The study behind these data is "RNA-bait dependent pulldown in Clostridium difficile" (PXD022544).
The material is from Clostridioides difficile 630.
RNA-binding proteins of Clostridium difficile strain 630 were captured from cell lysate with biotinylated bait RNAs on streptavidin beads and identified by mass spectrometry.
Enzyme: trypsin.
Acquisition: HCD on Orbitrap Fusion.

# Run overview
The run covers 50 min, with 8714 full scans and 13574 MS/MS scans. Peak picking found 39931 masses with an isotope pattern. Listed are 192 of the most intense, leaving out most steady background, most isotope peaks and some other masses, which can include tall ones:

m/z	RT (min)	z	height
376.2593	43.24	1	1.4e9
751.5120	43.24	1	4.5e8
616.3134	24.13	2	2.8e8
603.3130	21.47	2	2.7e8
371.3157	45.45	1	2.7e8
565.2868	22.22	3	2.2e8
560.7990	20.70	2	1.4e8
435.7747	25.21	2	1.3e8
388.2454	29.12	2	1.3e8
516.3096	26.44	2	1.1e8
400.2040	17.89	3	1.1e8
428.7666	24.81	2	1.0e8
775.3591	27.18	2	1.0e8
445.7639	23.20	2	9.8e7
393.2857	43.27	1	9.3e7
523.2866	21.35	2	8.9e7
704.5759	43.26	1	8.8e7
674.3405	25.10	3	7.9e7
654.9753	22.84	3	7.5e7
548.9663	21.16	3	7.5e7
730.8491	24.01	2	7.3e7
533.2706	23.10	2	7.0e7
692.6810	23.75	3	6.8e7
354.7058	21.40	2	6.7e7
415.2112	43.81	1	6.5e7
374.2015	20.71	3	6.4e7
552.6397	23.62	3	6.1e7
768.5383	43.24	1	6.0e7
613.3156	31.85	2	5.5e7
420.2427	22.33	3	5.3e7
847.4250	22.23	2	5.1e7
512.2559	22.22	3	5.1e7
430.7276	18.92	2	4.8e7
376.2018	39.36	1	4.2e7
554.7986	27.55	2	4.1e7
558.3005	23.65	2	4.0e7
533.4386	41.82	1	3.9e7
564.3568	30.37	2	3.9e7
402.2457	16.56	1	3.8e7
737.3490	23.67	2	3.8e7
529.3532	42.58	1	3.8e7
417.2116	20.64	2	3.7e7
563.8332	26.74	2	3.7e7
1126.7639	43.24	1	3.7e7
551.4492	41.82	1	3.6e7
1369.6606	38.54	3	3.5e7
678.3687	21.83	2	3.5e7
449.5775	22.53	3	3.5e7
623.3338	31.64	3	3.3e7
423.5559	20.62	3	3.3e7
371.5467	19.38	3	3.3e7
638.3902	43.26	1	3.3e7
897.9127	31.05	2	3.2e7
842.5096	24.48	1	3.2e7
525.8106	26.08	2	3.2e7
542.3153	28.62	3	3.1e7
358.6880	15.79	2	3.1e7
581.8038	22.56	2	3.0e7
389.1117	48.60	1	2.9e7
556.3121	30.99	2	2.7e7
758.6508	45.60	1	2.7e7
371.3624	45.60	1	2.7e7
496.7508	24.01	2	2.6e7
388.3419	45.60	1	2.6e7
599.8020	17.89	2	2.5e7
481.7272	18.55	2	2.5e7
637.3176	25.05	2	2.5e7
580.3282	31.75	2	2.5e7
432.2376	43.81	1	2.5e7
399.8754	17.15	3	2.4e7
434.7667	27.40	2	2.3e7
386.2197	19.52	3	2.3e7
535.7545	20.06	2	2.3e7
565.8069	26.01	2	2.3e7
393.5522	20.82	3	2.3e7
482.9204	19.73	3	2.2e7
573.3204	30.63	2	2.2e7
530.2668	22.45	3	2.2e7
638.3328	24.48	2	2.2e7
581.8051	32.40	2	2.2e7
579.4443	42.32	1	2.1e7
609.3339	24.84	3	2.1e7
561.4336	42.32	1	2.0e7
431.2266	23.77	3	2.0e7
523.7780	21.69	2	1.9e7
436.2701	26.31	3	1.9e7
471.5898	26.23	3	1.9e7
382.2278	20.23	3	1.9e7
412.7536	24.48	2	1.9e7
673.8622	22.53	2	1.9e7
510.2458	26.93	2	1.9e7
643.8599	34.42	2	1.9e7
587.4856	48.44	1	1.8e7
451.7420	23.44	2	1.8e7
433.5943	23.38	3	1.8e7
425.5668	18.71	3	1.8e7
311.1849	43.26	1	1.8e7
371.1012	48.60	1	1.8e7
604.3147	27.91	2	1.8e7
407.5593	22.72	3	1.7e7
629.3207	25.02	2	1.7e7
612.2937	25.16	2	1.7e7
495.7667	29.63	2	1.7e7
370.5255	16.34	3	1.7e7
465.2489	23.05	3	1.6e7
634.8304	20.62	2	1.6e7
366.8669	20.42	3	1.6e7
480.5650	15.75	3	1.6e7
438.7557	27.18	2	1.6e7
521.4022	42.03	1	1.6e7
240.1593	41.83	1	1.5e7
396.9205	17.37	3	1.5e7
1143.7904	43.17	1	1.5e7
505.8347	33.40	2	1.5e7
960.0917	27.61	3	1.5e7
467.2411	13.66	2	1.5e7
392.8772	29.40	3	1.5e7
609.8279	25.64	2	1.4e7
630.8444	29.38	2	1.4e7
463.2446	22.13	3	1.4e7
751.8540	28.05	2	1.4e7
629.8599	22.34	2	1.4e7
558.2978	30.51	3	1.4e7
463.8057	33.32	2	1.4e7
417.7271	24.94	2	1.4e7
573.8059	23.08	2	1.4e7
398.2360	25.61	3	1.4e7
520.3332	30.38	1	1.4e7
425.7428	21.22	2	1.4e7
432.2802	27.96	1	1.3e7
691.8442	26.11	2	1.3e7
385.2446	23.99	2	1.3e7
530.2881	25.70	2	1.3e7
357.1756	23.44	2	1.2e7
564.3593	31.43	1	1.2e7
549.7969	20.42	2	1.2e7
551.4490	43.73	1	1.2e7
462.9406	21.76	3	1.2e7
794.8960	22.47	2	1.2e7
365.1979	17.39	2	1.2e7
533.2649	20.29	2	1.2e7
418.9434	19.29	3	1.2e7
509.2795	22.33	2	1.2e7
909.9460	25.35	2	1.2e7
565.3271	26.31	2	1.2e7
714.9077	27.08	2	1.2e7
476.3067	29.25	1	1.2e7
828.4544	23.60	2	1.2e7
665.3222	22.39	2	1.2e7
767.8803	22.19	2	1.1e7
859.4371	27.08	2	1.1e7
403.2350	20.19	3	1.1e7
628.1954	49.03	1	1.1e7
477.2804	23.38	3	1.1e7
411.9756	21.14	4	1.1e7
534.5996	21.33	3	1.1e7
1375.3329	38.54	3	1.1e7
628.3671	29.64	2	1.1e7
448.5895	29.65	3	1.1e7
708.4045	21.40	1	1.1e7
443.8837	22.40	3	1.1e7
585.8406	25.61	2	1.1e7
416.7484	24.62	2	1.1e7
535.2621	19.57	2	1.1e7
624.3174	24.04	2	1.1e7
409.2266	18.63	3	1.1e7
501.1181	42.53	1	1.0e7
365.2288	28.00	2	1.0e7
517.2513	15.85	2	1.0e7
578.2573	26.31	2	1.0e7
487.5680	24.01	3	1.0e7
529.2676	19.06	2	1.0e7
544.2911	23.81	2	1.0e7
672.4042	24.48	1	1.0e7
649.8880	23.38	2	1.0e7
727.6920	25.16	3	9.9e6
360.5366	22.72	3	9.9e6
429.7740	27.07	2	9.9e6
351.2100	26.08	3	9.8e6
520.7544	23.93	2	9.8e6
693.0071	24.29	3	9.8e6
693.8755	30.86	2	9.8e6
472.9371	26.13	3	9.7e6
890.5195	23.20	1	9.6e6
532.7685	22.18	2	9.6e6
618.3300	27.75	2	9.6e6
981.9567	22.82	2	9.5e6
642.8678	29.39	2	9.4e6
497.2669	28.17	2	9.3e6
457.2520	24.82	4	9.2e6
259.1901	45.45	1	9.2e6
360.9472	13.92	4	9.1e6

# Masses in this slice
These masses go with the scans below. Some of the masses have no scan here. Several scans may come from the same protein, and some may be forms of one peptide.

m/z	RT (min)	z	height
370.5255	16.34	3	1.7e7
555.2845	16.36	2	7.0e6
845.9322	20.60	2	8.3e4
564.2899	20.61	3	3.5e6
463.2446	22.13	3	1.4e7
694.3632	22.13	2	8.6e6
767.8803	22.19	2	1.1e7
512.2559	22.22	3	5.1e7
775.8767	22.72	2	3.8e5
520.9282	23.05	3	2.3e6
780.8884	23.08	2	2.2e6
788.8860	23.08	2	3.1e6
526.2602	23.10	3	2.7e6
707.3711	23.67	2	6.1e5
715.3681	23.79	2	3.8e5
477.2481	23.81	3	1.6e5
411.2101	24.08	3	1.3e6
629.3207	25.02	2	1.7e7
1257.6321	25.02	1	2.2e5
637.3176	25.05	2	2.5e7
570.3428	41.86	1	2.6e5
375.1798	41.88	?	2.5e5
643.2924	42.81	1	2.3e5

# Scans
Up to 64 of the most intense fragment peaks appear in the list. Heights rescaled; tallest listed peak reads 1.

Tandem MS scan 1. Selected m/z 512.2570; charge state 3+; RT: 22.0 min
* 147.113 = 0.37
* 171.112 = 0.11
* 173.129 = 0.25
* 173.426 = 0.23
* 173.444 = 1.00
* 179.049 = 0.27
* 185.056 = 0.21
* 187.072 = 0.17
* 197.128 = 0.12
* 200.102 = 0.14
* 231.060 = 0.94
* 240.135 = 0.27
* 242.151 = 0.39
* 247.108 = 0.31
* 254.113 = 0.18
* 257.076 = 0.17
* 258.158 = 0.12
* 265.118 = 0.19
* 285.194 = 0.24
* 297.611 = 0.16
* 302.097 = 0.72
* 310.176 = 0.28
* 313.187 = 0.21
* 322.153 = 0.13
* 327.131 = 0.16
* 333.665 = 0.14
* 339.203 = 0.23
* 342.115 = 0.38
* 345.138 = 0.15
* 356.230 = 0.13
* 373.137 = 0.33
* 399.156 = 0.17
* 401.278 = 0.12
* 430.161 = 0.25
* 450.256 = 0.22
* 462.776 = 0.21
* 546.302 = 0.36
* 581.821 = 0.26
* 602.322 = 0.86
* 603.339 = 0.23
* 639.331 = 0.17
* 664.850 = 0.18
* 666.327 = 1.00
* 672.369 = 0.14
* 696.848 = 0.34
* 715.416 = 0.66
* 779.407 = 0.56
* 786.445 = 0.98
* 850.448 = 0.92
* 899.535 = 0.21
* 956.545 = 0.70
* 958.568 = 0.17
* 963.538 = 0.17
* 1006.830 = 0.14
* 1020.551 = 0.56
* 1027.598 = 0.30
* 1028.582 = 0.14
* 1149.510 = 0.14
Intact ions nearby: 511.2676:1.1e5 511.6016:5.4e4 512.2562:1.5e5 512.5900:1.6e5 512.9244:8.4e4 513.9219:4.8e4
Candidate: AADDAAGLAISEKM[Oxidation]R
Est. probability: 99%
Runners-up: none close
From: Flagellin (fliC, Q18CX7)
Explained peaks: 666.327: y5, 786.445: y7-CH4SO, 850.448: y7, 302.097: int(ADD), 715.416: y6-CH4SO, 779.407: y6, 1020.551: y9, 242.151: int(AGL), 546.302: y10^2, 696.848: y13^2, 373.137: b4, 1027.598: y10-CH4SO, 581.821: y11^2, 450.256: y3, 899.535: y8-CH4SO, 313.187: int(AAGL), 664.850: y13-CH4SO^2, 963.538: y8, 639.331: y12^2, 333.665: y5^2, 200.102: int(AAG), 322.153: y2, 258.158: y2-CH4SO

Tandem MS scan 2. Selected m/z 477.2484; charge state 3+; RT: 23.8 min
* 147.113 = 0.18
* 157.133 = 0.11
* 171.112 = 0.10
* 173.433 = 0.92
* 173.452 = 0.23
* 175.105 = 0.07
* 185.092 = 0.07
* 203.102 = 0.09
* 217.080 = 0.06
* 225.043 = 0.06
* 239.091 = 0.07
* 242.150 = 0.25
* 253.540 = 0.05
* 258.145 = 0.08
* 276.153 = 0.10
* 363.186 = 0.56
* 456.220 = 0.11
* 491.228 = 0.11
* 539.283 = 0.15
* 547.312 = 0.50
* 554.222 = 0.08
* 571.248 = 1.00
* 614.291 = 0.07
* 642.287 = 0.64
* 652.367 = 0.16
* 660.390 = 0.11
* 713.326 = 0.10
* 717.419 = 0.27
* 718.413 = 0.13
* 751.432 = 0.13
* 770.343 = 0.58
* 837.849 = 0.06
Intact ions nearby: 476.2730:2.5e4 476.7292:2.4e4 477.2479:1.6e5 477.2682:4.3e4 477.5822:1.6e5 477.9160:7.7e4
Candidate: [Acetyl]-RAADDAAGLAISEK
Est. probability: 85%
Runners-up: none close
From: Flagellin (fliC, Q18CX7)
Explained peaks: 571.248: b5, 642.287: b6, 770.343: b8, 363.186: y3, 547.312: y5, 717.419: y7, 242.150: int(AGL), 147.113: y1, 660.390: y6, 456.220: b4, 171.112: int(GL), 713.326: b7, 276.153: y2, 554.222: b5-NH3, 258.145: y2-H2O, 614.291: a6, 217.080: int(SE)

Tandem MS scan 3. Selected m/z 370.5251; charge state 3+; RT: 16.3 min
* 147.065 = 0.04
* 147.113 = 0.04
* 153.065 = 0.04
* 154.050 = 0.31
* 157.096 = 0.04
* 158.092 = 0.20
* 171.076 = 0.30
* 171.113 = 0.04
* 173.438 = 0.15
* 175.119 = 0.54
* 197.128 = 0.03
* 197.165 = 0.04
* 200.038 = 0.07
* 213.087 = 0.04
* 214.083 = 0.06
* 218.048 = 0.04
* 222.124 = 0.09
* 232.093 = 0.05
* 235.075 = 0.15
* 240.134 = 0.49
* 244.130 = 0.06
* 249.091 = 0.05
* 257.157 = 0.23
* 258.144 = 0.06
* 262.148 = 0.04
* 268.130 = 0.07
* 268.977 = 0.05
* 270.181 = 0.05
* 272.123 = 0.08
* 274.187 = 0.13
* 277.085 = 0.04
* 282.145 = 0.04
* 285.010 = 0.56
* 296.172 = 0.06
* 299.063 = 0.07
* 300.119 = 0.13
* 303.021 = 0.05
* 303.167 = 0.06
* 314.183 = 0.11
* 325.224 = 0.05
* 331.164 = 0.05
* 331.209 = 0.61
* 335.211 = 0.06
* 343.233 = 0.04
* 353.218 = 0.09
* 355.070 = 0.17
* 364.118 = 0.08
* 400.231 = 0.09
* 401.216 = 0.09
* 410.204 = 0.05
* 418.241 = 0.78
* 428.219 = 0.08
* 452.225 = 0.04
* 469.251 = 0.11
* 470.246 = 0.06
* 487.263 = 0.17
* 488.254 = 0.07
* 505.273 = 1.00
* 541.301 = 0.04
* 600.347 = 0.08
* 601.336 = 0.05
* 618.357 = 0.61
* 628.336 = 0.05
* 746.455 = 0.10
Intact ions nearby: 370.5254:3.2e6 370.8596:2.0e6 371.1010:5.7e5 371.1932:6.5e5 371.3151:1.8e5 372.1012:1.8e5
Candidate: SM[Oxidation]EKLSSGVR
Est. probability: 99%
Runners-up: none close
From: Flagellin (fliC, Q18CX7)
Explained peaks: 505.273: y5, 418.241: y4, 618.357: y6, 331.209: y3, 175.119: y1, 240.134: int(EK-H2O), 171.076: b2-CH4SO, 158.092: y1-NH3, 487.263: y5-H2O, 235.075: b2, 274.187: y2, 300.119: b3-CH4SO, 314.183: y3-NH3, 746.455: y7, 400.231: y4-H2O, 401.216: y4-NH3, 600.347: y6-H2O, 364.118: b3, 214.083: int(SSG-H2O), 244.130: int(SGV), 258.144: int(EK), 232.093: int(SSG), 331.164: int(SSGV), 601.336: y6-NH3, 249.091: int(M[Oxidation]E-CO), 157.096: int(GV), 541.301: b5-CH4SO, 277.085: int(M[Oxidation]E)

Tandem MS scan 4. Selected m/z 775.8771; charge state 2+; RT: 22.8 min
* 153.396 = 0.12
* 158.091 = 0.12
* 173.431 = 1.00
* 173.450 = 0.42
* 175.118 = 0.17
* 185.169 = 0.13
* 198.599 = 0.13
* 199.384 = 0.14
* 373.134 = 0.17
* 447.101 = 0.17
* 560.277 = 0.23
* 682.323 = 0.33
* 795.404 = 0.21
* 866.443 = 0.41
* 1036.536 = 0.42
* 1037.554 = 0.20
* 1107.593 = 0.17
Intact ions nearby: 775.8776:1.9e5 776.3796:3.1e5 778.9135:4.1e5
Relative to scan 1, the neutral mass is about 15.99 Da heavier. The peaks in common include that scan's b4. Moved by the same mass: that scan's y5 to 682.323, y6 to 795.404, y7 to 866.443, y9 to 1036.536.
Candidate: AADDAAGLAISEKM[Dioxidation]R
Est. probability: 80%
Runners-up: none close
From: Flagellin (fliC, Q18CX7), if the peptide is right
Explained peaks: 1036.536: y9, 866.443: y7, 682.323: y5, 795.404: y6, 1107.593: y10, 373.134: b4, 175.118: y1, 158.091: y1-NH3

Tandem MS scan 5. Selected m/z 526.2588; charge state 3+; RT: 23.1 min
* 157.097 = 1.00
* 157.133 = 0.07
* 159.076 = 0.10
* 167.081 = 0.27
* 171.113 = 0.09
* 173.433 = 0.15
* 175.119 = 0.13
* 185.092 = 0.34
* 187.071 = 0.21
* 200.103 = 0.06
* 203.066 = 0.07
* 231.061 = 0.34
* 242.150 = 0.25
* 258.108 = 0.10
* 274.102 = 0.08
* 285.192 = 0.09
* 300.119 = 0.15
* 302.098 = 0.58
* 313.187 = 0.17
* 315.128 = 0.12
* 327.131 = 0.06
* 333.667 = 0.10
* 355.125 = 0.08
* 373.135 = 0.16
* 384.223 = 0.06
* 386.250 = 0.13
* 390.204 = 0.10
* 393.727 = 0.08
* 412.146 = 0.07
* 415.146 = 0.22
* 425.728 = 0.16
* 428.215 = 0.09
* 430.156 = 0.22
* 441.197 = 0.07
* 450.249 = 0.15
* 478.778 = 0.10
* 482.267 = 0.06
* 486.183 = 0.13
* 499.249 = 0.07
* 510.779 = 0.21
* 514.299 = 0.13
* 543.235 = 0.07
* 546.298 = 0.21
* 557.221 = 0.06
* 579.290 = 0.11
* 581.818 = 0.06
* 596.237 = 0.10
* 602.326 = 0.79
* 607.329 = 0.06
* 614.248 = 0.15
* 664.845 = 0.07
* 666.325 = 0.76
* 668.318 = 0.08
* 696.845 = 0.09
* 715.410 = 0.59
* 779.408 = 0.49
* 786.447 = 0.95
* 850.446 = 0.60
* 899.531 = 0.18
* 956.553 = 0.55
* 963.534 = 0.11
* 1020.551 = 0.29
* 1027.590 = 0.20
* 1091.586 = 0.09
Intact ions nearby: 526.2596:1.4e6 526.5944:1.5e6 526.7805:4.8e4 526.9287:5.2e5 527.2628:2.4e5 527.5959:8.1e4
Against scan 1, the neutral mass is about 42.01 Da heavier. The peaks in common include scan 1's y5^2, y6, y7, y8, y9, y10^2, y11^2 and y13^2. Shifted by that mass: that scan's b4 to 415.146.
Candidate: [Acetyl]-AADDAAGLAISEKM[Oxidation]R
Est. probability: 85%
Runners-up: none close
From: Flagellin (fliC, Q18CX7)
Explained peaks: 157.097: a2, 786.447: y7-CH4SO, 602.326: y5-CH4SO, 666.325: y5, 850.446: y7, 715.410: y6-CH4SO, 302.098: int(ADD), 956.553: y9-CH4SO, 779.408: y6, 185.092: b2, 231.061: int(DD), 1020.551: y9, 167.081: b2-H2O, 242.150: int(AGL), 415.146: b4, 546.298: y10^2, 187.071: int(AD), 510.779: y9^2, 1027.590: y10-CH4SO, 899.531: y8-CH4SO, 313.187: int(AAGL), 425.728: y7^2, 373.135: int(ADDA), 300.119: b3, 450.249: y3, 614.248: b7, 514.299: y10-CH4SO^2, 175.119: y1, 386.250: y3-CH4SO, 486.183: b5, 315.128: int(DAAG), 579.290: y4, 963.534: y8, 258.108: int(DAA), 333.667: y5^2, 478.778: y9-CH4SO^2, 390.204: y6^2, 159.076: int(AD-CO), 596.237: b7-H2O, 1091.586: y10, 171.113: int(GL), 696.845: y13^2, 393.727: y7-CH4SO^2, 664.845: y13-CH4SO^2, 203.066: int(DD-CO), 557.221: b6, 482.267: y8^2, 581.818: y11^2, 200.103: int(AAG)

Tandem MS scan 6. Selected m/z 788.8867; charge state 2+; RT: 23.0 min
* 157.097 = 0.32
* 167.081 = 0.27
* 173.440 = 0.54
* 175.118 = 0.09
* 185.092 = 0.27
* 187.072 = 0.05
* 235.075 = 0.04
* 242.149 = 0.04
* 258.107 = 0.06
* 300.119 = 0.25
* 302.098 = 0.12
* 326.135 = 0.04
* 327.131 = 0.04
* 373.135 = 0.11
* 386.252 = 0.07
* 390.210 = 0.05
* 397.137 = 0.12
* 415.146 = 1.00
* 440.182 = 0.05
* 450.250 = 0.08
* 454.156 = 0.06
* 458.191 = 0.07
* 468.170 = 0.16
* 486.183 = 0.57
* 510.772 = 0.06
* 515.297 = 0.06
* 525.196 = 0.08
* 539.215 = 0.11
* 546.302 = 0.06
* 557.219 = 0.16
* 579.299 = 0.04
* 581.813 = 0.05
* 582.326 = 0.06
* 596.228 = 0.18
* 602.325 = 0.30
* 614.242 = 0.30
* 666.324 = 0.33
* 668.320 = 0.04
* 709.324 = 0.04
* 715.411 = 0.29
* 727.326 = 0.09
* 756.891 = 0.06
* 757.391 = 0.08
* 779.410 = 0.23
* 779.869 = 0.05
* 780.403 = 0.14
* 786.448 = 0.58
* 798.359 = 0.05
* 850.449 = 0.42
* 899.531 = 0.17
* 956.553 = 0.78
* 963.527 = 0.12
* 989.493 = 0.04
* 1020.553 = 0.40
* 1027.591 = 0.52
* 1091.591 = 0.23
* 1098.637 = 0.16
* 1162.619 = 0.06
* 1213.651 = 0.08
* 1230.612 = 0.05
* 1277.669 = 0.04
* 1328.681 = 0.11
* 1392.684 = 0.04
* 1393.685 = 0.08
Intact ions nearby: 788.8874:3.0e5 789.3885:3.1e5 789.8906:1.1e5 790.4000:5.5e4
The same neutral mass as scan 5, in a different charge state and at about the same time. Shared peaks include that scan's y6, y7, y8, y9, y9^2, y10, y10^2 and y11^2.
Candidate: [Acetyl]-AADDAAGLAISEKM[Oxidation]R
Est. probability: 75%
Runners-up: none close
From: Flagellin (fliC, Q18CX7), if the peptide is right
Explained peaks: 415.146: b4, 956.553: y9-CH4SO, 786.448: y7-CH4SO, 486.183: b5, 1027.591: y10-CH4SO, 850.449: y7, 1020.553: y9, 666.324: y5, 157.097: a2, 602.325: y5-CH4SO, 614.242: b7, 715.411: y6-CH4SO, 167.081: b2-H2O, 185.092: b2, 300.119: b3, 1091.591: y10, 779.410: y6, 596.228: b7-H2O, 899.531: y8-CH4SO, 557.219: b6, 468.170: b5-H2O, 302.098: int(ADD), 963.527: y8, 397.137: b4-H2O, 539.215: b6-H2O, 1328.681: y13-CH4SO, 373.135: int(ADDA), 727.326: b8, 175.118: y1, 450.250: y3, 1213.651: y12-CH4SO, 757.391: precursor-CH4SO^2 isotope, 458.191: a5, 386.252: y3-CH4SO, 515.297: y4-CH4SO, 1162.619: y11, 510.772: y9^2, 756.891: precursor-CH4SO^2, 546.302: y10^2, 258.107: int(DAA), 187.072: int(AD), 798.359: b9, 779.869: precursor-H2O^2, 581.813: y11^2, 709.324: b8-H2O, 579.299: y4, 1392.684: y13, 242.149: int(AGL), 1277.669: y12

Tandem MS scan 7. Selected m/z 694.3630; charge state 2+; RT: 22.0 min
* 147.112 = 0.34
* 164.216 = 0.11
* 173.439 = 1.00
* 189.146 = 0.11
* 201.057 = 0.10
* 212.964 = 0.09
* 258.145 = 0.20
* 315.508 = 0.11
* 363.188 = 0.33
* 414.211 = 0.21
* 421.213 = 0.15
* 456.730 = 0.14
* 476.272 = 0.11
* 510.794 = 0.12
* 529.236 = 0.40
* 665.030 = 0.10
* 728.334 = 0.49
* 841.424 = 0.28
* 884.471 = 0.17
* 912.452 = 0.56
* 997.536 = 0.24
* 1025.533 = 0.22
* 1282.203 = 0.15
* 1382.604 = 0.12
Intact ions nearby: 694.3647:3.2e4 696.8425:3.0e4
Compared with scan 2, this peptide measures about 42.01 Da lighter. Shared peaks include that scan's y1 and y3. Shifted by that mass: that scan's b4 to 414.211, b5 to 529.236, b8 to 728.334.
Candidate: RAADDAAGLAISEK
Est. probability: 99%
Runners-up: none close
From: Flagellin (fliC, Q18CX7)
Explained peaks: 912.452: b10, 728.334: b8, 529.236: b5, 147.112: y1, 363.188: y3, 841.424: b9, 1025.533: b11, 414.211: b4, 258.145: y2-H2O, 421.213: b9^2, 456.730: b10^2, 476.272: y4

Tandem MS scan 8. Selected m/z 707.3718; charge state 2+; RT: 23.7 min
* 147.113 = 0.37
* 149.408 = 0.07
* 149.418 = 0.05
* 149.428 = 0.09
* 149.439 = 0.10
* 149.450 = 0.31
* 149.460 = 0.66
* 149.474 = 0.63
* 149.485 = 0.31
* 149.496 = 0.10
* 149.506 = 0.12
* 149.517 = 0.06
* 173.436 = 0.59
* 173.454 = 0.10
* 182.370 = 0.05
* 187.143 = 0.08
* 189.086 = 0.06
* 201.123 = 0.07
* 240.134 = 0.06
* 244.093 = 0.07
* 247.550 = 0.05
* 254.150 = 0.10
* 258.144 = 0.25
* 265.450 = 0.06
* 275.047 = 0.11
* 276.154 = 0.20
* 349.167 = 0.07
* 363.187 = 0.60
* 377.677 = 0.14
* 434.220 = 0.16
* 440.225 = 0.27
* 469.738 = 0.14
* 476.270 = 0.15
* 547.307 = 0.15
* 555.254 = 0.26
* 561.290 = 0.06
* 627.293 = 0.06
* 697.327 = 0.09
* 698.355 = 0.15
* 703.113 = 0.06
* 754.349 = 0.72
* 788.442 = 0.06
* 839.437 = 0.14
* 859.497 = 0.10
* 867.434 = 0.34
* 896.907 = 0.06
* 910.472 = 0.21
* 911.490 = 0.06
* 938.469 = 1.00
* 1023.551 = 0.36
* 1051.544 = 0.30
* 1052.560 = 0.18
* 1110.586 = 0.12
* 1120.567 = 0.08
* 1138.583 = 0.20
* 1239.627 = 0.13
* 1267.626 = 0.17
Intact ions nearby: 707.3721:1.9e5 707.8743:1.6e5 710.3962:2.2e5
Compared with scan 7, the neutral mass is about 26.02 Da heavier. The peaks in common include scan 7's y1, y3 and y4. Moved by the same mass, divided by the ion's charge: scan 7's b4 to 440.225, b5 to 555.254, b8 to 754.349, b9 to 867.434, b9^2 to 434.220.
Candidate: [Delta:H(2)C(2)]-RAADDAAGLAISEK
Est. probability: 50%
Runners-up: none close
From: Flagellin (fliC, Q18CX7), if the peptide is right
Explained peaks: 938.469: b10, 754.349: b8, 363.187: y3, 147.113: y1, 1023.551: a11, 867.434: b9, 1051.544: b11, 440.225: b4, 555.254: b5, 258.144: y2-H2O, 910.472: a10, 276.154: y2, 1138.583: b12, 1267.626: b13, 434.220: b9^2, 547.307: y5, 698.355: precursor-H2O^2, 476.270: y4, 839.437: a9, 377.677: b8^2, 469.738: b10^2, 1239.627: a13, 1110.586: a12, 859.497: y9, 697.327: b7, 1120.567: b12-H2O, 349.167: b7^2, 201.123: int(IS), 788.442: y8

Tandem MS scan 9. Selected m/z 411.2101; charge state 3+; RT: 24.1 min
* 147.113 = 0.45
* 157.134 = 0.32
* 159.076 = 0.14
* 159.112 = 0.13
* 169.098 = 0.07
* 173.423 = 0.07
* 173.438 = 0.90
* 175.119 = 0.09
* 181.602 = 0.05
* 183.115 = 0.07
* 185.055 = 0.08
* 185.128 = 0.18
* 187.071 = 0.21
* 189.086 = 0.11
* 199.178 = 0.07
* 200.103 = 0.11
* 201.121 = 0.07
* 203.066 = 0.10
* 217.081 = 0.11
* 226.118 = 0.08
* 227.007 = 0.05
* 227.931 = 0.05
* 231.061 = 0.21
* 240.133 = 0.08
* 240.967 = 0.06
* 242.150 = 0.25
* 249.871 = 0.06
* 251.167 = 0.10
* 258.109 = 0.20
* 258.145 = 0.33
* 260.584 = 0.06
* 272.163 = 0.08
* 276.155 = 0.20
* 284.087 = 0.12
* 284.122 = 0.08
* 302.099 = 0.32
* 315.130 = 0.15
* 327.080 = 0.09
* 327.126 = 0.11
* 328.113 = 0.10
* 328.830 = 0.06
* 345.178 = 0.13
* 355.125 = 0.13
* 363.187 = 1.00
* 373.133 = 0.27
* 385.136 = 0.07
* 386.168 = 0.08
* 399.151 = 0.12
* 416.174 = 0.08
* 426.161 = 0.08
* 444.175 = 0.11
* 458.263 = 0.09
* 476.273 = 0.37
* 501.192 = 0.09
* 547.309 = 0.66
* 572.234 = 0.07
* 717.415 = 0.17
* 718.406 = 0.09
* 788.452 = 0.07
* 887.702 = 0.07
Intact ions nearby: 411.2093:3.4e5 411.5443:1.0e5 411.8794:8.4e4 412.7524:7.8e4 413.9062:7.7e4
Relative to scan 7, this peptide measures about 156.10 Da lighter. Recurring here: that scan's y1, y3 and y4. Moved by the same mass: scan 7's b4 to 258.109 (b3 here), b5 to 373.133 (b4 here), b8 to 572.234 (b7 here).
Candidate: AADDAAGLAISEK
Est. probability: 99%
Runners-up: none close
From: Flagellin (fliC, Q18CX7)
Explained peaks: 363.187: y3, 547.309: y5, 147.113: y1, 476.273: y4, 258.145: y2-H2O, 302.099: int(ADD), 157.134: int(LA-CO), 373.133: b4, 242.150: int(AGL), 187.071: int(AD), 231.061: int(DD), 276.155: y2, 258.109: b3, 185.128: int(LA), 717.415: y7, 315.130: int(DAAG), 159.076: int(AD-CO), 345.178: y3-H2O, 355.125: b4-H2O, 189.086: int(SE-CO), 444.175: b5, 217.081: int(SE), 200.103: int(AAG), 203.066: int(DD-CO), 458.263: y4-H2O, 272.163: int(AIS), 426.161: b5-H2O, 201.121: int(IS), 788.452: y8, 572.234: b7, 183.115: int(IS-H2O)

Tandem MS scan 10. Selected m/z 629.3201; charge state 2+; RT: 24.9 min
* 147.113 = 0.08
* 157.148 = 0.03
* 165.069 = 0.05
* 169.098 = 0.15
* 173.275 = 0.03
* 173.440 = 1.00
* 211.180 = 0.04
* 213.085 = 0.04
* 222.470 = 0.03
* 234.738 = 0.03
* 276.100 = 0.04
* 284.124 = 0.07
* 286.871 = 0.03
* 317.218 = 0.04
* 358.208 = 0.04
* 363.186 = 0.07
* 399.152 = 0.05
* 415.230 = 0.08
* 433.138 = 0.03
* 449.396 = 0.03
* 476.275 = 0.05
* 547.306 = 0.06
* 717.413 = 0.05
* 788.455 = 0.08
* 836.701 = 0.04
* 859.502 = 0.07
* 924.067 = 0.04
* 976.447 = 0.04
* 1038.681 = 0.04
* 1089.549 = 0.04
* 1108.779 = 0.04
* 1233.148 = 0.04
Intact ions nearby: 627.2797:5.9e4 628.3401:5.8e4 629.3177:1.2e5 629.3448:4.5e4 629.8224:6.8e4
Compared with scan 9, the neutral mass is about 26.02 Da heavier. Recurring here: scan 9's y1, y3, y4, y5, y7 and y8. Moved by the same mass: scan 9's b3 to 284.124, b4 to 399.152.
Candidate: [Delta:H(2)C(2)]-AADDAAGLAISEK
Est. probability: 85%
Runners-up: none close
From: Flagellin (fliC, Q18CX7)
Explained peaks: 169.098: b2, 788.455: y8, 147.113: y1, 363.186: y3, 284.124: b3, 859.502: y9, 547.306: y5, 717.413: y7, 399.152: b4, 476.275: y4, 1089.549: y11

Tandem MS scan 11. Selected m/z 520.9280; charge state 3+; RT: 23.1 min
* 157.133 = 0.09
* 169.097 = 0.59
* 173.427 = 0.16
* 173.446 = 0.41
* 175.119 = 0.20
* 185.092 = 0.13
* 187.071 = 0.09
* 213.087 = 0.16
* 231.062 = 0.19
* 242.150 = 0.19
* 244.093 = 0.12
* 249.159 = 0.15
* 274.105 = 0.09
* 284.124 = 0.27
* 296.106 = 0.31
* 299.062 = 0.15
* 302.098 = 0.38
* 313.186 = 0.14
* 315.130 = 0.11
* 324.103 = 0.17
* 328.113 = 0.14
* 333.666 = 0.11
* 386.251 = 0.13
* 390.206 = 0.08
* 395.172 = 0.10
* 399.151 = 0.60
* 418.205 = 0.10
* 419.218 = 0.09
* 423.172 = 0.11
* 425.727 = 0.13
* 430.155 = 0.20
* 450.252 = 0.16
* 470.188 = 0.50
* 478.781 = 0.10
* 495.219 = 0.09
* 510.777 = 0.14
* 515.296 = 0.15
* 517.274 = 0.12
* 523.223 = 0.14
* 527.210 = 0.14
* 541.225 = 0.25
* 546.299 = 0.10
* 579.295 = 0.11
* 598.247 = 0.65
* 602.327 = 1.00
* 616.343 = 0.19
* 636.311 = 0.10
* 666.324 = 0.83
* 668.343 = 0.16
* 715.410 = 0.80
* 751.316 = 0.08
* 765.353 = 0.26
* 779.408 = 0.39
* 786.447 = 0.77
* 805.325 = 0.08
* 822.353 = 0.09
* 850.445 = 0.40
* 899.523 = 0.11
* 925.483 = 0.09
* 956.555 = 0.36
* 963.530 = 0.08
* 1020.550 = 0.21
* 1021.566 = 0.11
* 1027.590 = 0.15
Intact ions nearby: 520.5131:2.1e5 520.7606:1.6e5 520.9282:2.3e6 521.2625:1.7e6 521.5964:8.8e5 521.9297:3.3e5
Against scan 1, the neutral mass is about 26.01 Da heavier. Recurring here: scan 1's y3, y5, y5^2, y6, y7, y8, y9 and y10^2. Moved by the same mass: that scan's b4 to 399.151.
Candidate: [Delta:H(2)C(2)]-AADDAAGLAISEKM[Oxidation]R
Est. probability: 90%
Runners-up: none close
From: Flagellin (fliC, Q18CX7)
Explained peaks: 602.327: y5-CH4SO, 666.324: y5, 715.410: y6-CH4SO, 786.447: y7-CH4SO, 598.247: b7, 399.151: b4, 169.097: b2, 470.188: b5, 850.445: y7, 779.408: y6, 302.098: int(ADD), 956.555: y9-CH4SO, 284.124: b3, 541.225: b6, 1020.550: y9, 175.119: y1, 231.062: int(DD), 242.150: int(AGL), 450.252: y3, 1027.590: y10-CH4SO, 515.296: y4-CH4SO, 510.777: y9^2, 313.186: int(AAGL), 425.727: y7^2, 386.251: y3-CH4SO, 333.666: y5^2, 579.295: y4, 315.130: int(DAAG), 478.781: y9-CH4SO^2, 546.299: y10^2, 187.071: int(AD), 390.206: y6^2, 963.530: y8

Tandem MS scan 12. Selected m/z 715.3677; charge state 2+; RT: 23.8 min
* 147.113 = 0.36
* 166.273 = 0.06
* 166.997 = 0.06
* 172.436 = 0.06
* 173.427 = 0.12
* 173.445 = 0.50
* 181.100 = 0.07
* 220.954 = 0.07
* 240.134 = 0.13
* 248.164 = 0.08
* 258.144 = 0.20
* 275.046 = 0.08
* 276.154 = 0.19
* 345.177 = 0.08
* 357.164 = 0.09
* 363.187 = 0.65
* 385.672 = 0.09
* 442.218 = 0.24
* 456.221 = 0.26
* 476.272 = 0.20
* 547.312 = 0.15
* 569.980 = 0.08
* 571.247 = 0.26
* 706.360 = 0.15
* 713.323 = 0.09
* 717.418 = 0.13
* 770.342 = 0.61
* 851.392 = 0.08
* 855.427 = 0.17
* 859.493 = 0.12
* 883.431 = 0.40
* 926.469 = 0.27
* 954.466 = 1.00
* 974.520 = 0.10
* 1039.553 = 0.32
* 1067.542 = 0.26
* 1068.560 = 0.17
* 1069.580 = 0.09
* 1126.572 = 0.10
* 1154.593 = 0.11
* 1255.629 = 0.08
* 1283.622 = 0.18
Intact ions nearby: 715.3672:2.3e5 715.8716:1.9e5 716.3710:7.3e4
Same neutral mass as scan 2, in a different charge state and at about the same time. The peaks in common include scan 2's b5, b7, b8, y1, y2, y3, y5 and y7.
Candidate: [Acetyl]-RAADDAAGLAISEK
Est. probability: 70%
Runners-up: none close
From: Flagellin (fliC, Q18CX7), if the peptide is right
Explained peaks: 954.466: b10, 363.187: y3, 770.342: b8, 883.431: b9, 147.113: y1, 1039.553: a11, 926.469: a10, 1067.542: b11, 571.247: b5, 456.221: b4, 442.218: b9^2, 476.272: y4, 258.144: y2-H2O, 276.154: y2, 1283.622: b13, 855.427: a9, 706.360: precursor-H2O^2, 547.312: y5, 717.418: y7, 859.493: y9, 1154.593: b12, 974.520: y10, 385.672: b8^2, 713.323: b7, 357.164: b7^2, 1255.629: a13, 345.177: y3-H2O

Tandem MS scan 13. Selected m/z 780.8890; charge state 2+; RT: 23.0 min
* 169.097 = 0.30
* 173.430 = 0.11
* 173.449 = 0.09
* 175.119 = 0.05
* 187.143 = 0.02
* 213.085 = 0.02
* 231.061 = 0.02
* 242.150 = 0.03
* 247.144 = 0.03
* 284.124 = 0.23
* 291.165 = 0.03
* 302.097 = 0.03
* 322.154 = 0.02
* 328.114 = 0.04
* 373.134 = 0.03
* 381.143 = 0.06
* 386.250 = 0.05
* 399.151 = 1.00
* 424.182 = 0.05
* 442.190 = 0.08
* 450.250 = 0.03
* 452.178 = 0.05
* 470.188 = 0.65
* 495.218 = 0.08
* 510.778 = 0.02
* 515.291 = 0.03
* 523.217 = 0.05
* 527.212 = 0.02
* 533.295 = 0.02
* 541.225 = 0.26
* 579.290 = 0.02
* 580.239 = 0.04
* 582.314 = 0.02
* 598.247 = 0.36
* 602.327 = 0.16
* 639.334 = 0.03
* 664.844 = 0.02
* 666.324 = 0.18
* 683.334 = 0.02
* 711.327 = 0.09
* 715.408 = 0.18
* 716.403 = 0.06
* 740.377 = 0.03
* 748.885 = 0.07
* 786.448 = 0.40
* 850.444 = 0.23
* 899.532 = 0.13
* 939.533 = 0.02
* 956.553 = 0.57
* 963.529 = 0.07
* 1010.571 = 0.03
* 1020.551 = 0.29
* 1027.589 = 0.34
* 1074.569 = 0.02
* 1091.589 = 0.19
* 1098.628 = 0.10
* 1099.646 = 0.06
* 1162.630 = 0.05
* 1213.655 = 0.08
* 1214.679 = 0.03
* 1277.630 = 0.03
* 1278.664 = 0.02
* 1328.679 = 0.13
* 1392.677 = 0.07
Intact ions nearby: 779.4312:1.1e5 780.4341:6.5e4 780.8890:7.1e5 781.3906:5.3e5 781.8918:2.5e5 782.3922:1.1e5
The same neutral mass as scan 11, at another charge and at about the same time. Shared peaks include that scan's y1, y3, y4, y5, y7, y8, y9 and y9^2.
Candidate: [Delta:H(2)C(2)]-AADDAAGLAISEKM[Oxidation]R
Est. probability: 90%
Runners-up: none close
From: Flagellin (fliC, Q18CX7)
Explained peaks: 399.151: b4, 470.188: b5, 956.553: y9-CH4SO, 786.448: y7-CH4SO, 598.247: b7, 1027.589: y10-CH4SO, 169.097: b2, 1020.551: y9, 541.225: b6, 850.444: y7, 284.124: b3, 1091.589: y10, 715.408: y6-CH4SO, 666.324: y5, 602.327: y5-CH4SO, 899.532: y8-CH4SO, 1328.679: y13-CH4SO, 1098.628: y11-CH4SO, 711.327: b8, 1213.655: y12-CH4SO, 442.190: a5, 1392.677: y13, 963.529: y8, 748.885: precursor-CH4SO^2, 381.143: b4-H2O, 1162.630: y11, 452.178: b5-H2O, 386.250: y3-CH4SO, 523.217: b6-H2O, 175.119: y1, 580.239: b7-H2O, 515.291: y4-CH4SO, 450.250: y3, 373.134: int(ADDA), 302.097: int(ADD), 639.334: y12^2, 242.150: int(AGL), 510.778: y9^2, 231.061: int(DD), 322.154: y2, 1074.569: y10-NH3, 579.290: y4, 683.334: a8

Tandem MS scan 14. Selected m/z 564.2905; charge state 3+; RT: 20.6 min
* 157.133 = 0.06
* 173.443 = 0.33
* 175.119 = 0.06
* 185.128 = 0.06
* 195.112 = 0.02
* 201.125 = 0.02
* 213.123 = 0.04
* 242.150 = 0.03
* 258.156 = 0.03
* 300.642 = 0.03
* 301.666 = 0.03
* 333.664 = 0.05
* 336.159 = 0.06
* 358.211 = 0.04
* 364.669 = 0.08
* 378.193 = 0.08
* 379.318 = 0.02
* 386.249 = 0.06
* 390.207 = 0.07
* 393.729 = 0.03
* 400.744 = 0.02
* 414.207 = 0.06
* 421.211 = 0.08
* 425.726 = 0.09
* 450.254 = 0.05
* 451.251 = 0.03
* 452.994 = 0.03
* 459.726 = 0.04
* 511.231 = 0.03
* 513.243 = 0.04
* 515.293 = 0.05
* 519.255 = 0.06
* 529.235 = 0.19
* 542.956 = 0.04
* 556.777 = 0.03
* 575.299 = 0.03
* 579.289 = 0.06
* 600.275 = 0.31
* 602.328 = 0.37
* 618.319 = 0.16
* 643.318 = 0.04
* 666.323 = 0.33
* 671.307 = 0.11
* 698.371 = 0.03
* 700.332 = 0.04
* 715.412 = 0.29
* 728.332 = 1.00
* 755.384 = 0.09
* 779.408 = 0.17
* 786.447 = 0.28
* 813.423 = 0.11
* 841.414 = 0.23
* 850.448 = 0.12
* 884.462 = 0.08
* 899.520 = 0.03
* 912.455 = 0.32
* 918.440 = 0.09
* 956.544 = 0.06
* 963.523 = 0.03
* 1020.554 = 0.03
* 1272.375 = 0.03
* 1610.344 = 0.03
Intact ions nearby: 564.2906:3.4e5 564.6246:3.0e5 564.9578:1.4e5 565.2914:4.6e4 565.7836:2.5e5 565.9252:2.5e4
Against scan 1, this peptide measures about 156.10 Da heavier. Shared peaks include scan 1's y3, y5, y5^2, y6, y7, y8 and y9. Moved by the same mass: that scan's b4 to 529.235 (b5 here).
Candidate: RAADDAAGLAISEKM[Oxidation]R
Est. probability: 99%
Runners-up: none close
From: Flagellin (fliC, Q18CX7)
Explained peaks: 728.332: b8, 602.328: y5-CH4SO, 666.323: y5, 912.455: b10, 600.275: b6, 715.412: y6-CH4SO, 786.447: y7-CH4SO, 841.414: b9, 529.235: b5, 779.408: y6, 850.448: y7, 813.423: a9, 671.307: b7, 425.726: y7^2, 364.669: b8^2, 884.462: a10, 421.211: b9^2, 390.207: y6^2, 414.207: b4, 157.133: int(LA-CO), 336.159: b7^2, 175.119: y1, 185.128: int(LA), 386.249: y3-CH4SO, 579.289: y4, 333.664: y5^2, 450.254: y3, 515.293: y4-CH4SO, 700.332: a8, 542.956: precursor-CH4SO^3, 358.211: y6-CH4SO^2, 643.318: a7, 301.666: y5-CH4SO^2, 1020.554: y9, 511.231: b5-H2O, 258.156: y2-CH4SO, 300.642: b6^2, 963.523: y8, 242.150: int(AGL), 393.729: y7-CH4SO^2

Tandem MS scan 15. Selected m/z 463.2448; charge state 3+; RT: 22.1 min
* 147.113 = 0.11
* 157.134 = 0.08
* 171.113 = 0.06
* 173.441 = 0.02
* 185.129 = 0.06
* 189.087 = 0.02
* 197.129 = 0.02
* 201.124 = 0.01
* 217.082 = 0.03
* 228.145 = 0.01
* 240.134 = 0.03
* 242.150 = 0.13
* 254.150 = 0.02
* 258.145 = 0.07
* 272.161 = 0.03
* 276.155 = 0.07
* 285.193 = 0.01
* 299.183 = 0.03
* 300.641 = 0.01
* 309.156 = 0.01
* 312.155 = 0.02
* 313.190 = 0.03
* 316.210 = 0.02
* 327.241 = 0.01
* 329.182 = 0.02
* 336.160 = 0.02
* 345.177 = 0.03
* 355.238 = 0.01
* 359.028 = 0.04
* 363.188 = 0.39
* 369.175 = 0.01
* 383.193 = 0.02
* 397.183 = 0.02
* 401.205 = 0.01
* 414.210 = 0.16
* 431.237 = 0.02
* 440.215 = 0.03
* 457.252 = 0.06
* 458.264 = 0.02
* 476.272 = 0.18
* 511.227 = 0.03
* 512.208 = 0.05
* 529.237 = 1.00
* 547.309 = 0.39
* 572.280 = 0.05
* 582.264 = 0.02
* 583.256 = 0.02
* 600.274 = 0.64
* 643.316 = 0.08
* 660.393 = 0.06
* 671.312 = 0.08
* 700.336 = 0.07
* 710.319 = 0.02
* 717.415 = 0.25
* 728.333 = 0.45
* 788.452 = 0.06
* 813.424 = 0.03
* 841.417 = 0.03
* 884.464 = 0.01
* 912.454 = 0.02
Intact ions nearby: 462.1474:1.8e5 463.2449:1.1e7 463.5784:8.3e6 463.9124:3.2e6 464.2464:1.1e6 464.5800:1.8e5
Same neutral mass as scan 7, at another charge and at about the same time. Shared peaks include scan 7's b4, b5, b8, b9, b10, y1, y3 and y4.
Candidate: RAADDAAGLAISEK
Est. probability: 99%
Runners-up: none close
From: Flagellin (fliC, Q18CX7)
Explained peaks: 529.237: b5, 600.274: b6, 728.333: b8, 363.188: y3, 547.309: y5, 717.415: y7, 476.272: y4, 414.210: b4, 242.150: int(AGL), 147.113: y1, 643.316: a7, 671.312: b7, 157.134: int(LA-CO), 258.145: y2-H2O, 276.155: y2, 700.336: a8, 171.113: int(GL), 788.452: y8, 660.393: y6, 185.129: int(LA), 512.208: b5-NH3, 572.280: y12-NH3^2, 313.190: int(AAGL), 841.417: b9, 217.082: int(SE), 272.161: int(AIS), 345.177: y3-H2O, 299.183: b3, 813.424: a9, 511.227: b5-H2O, 458.264: y4-H2O, 582.264: b6-H2O, 397.183: b4-NH3, 189.087: int(SE-CO), 710.319: b8-H2O, 912.454: b10, 336.160: b7^2, 254.150: int(AIS-H2O), 300.641: b6^2, 228.145: b2, 884.464: a10, 201.124: int(IS), 401.205: int(AISE)

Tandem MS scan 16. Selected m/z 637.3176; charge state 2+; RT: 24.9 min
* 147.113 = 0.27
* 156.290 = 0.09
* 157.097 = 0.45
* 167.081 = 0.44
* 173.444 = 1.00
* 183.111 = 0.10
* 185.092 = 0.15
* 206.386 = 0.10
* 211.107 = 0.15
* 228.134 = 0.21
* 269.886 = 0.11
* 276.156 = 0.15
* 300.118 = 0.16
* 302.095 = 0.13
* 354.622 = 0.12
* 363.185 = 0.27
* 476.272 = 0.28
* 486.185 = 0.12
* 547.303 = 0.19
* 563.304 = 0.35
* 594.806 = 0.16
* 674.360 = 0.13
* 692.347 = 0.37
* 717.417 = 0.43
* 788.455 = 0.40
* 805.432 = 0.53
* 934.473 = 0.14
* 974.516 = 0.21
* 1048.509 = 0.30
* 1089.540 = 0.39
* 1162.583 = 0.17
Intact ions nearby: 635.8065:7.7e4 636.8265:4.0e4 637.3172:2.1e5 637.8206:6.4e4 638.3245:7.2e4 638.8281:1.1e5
Against scan 9, this peptide measures about 42.01 Da heavier. The peaks in common include scan 9's y1, y2, y3, y4, y5, y7 and y8. Moved by the same mass: scan 9's b3 to 300.118, b5 to 486.185.
Candidate: [Acetyl]-AADDAAGLAISEK
Est. probability: 75%
Runners-up: none close
From: Flagellin (fliC, Q18CX7), if the peptide is right
Explained peaks: 157.097: a2, 167.081: b2-H2O, 717.417: y7, 788.455: y8, 1089.540: y11, 476.272: y4, 147.113: y1, 363.185: y3, 974.516: y10, 547.303: y5, 300.118: b3, 276.156: y2, 185.092: b2, 486.185: b5

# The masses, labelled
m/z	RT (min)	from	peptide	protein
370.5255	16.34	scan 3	SM[Oxidation]EKLSSGVR	fliC
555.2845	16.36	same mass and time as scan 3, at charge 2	SM[Oxidation]EKLSSGVR	fliC
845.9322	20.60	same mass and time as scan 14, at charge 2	RAADDAAGLAISEKM[Oxidation]R	fliC
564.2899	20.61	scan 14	RAADDAAGLAISEKM[Oxidation]R	fliC
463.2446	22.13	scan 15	RAADDAAGLAISEK	fliC
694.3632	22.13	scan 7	RAADDAAGLAISEK	fliC
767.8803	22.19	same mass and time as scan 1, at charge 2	AADDAAGLAISEKM[Oxidation]R	fliC
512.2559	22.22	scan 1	AADDAAGLAISEKM[Oxidation]R	fliC
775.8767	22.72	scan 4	AADDAAGLAISEKM[Dioxidation]R (uncertain)	fliC, if the peptide is right
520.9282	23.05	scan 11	[Delta:H(2)C(2)]-AADDAAGLAISEKM[Oxidation]R	fliC
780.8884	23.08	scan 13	[Delta:H(2)C(2)]-AADDAAGLAISEKM[Oxidation]R	fliC
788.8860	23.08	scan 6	[Acetyl]-AADDAAGLAISEKM[Oxidation]R (uncertain)	fliC, if the peptide is right
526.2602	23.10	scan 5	[Acetyl]-AADDAAGLAISEKM[Oxidation]R	fliC
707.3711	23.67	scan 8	[Delta:H(2)C(2)]-RAADDAAGLAISEK (uncertain)	fliC, if the peptide is right
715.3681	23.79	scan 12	[Acetyl]-RAADDAAGLAISEK (uncertain)	fliC, if the peptide is right
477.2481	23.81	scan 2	[Acetyl]-RAADDAAGLAISEK	fliC
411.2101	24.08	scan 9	AADDAAGLAISEK	fliC
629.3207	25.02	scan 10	[Delta:H(2)C(2)]-AADDAAGLAISEK	fliC
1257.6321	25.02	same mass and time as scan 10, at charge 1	[Delta:H(2)C(2)]-AADDAAGLAISEK	fliC
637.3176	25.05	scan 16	[Acetyl]-AADDAAGLAISEK (uncertain)	fliC, if the peptide is right
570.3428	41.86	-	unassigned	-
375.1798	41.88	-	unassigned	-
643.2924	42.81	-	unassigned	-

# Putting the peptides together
- Scans 1, 2, 3, 5, 7, 9, 10, 11, 13, 14 and 15: 5 peptides of Flagellin (fliC, Q18CX7). These scans cover residues 26-35 and 38-53 of its 290 residues. Scans 4, 6, 8, 12 and 16 may belong here too.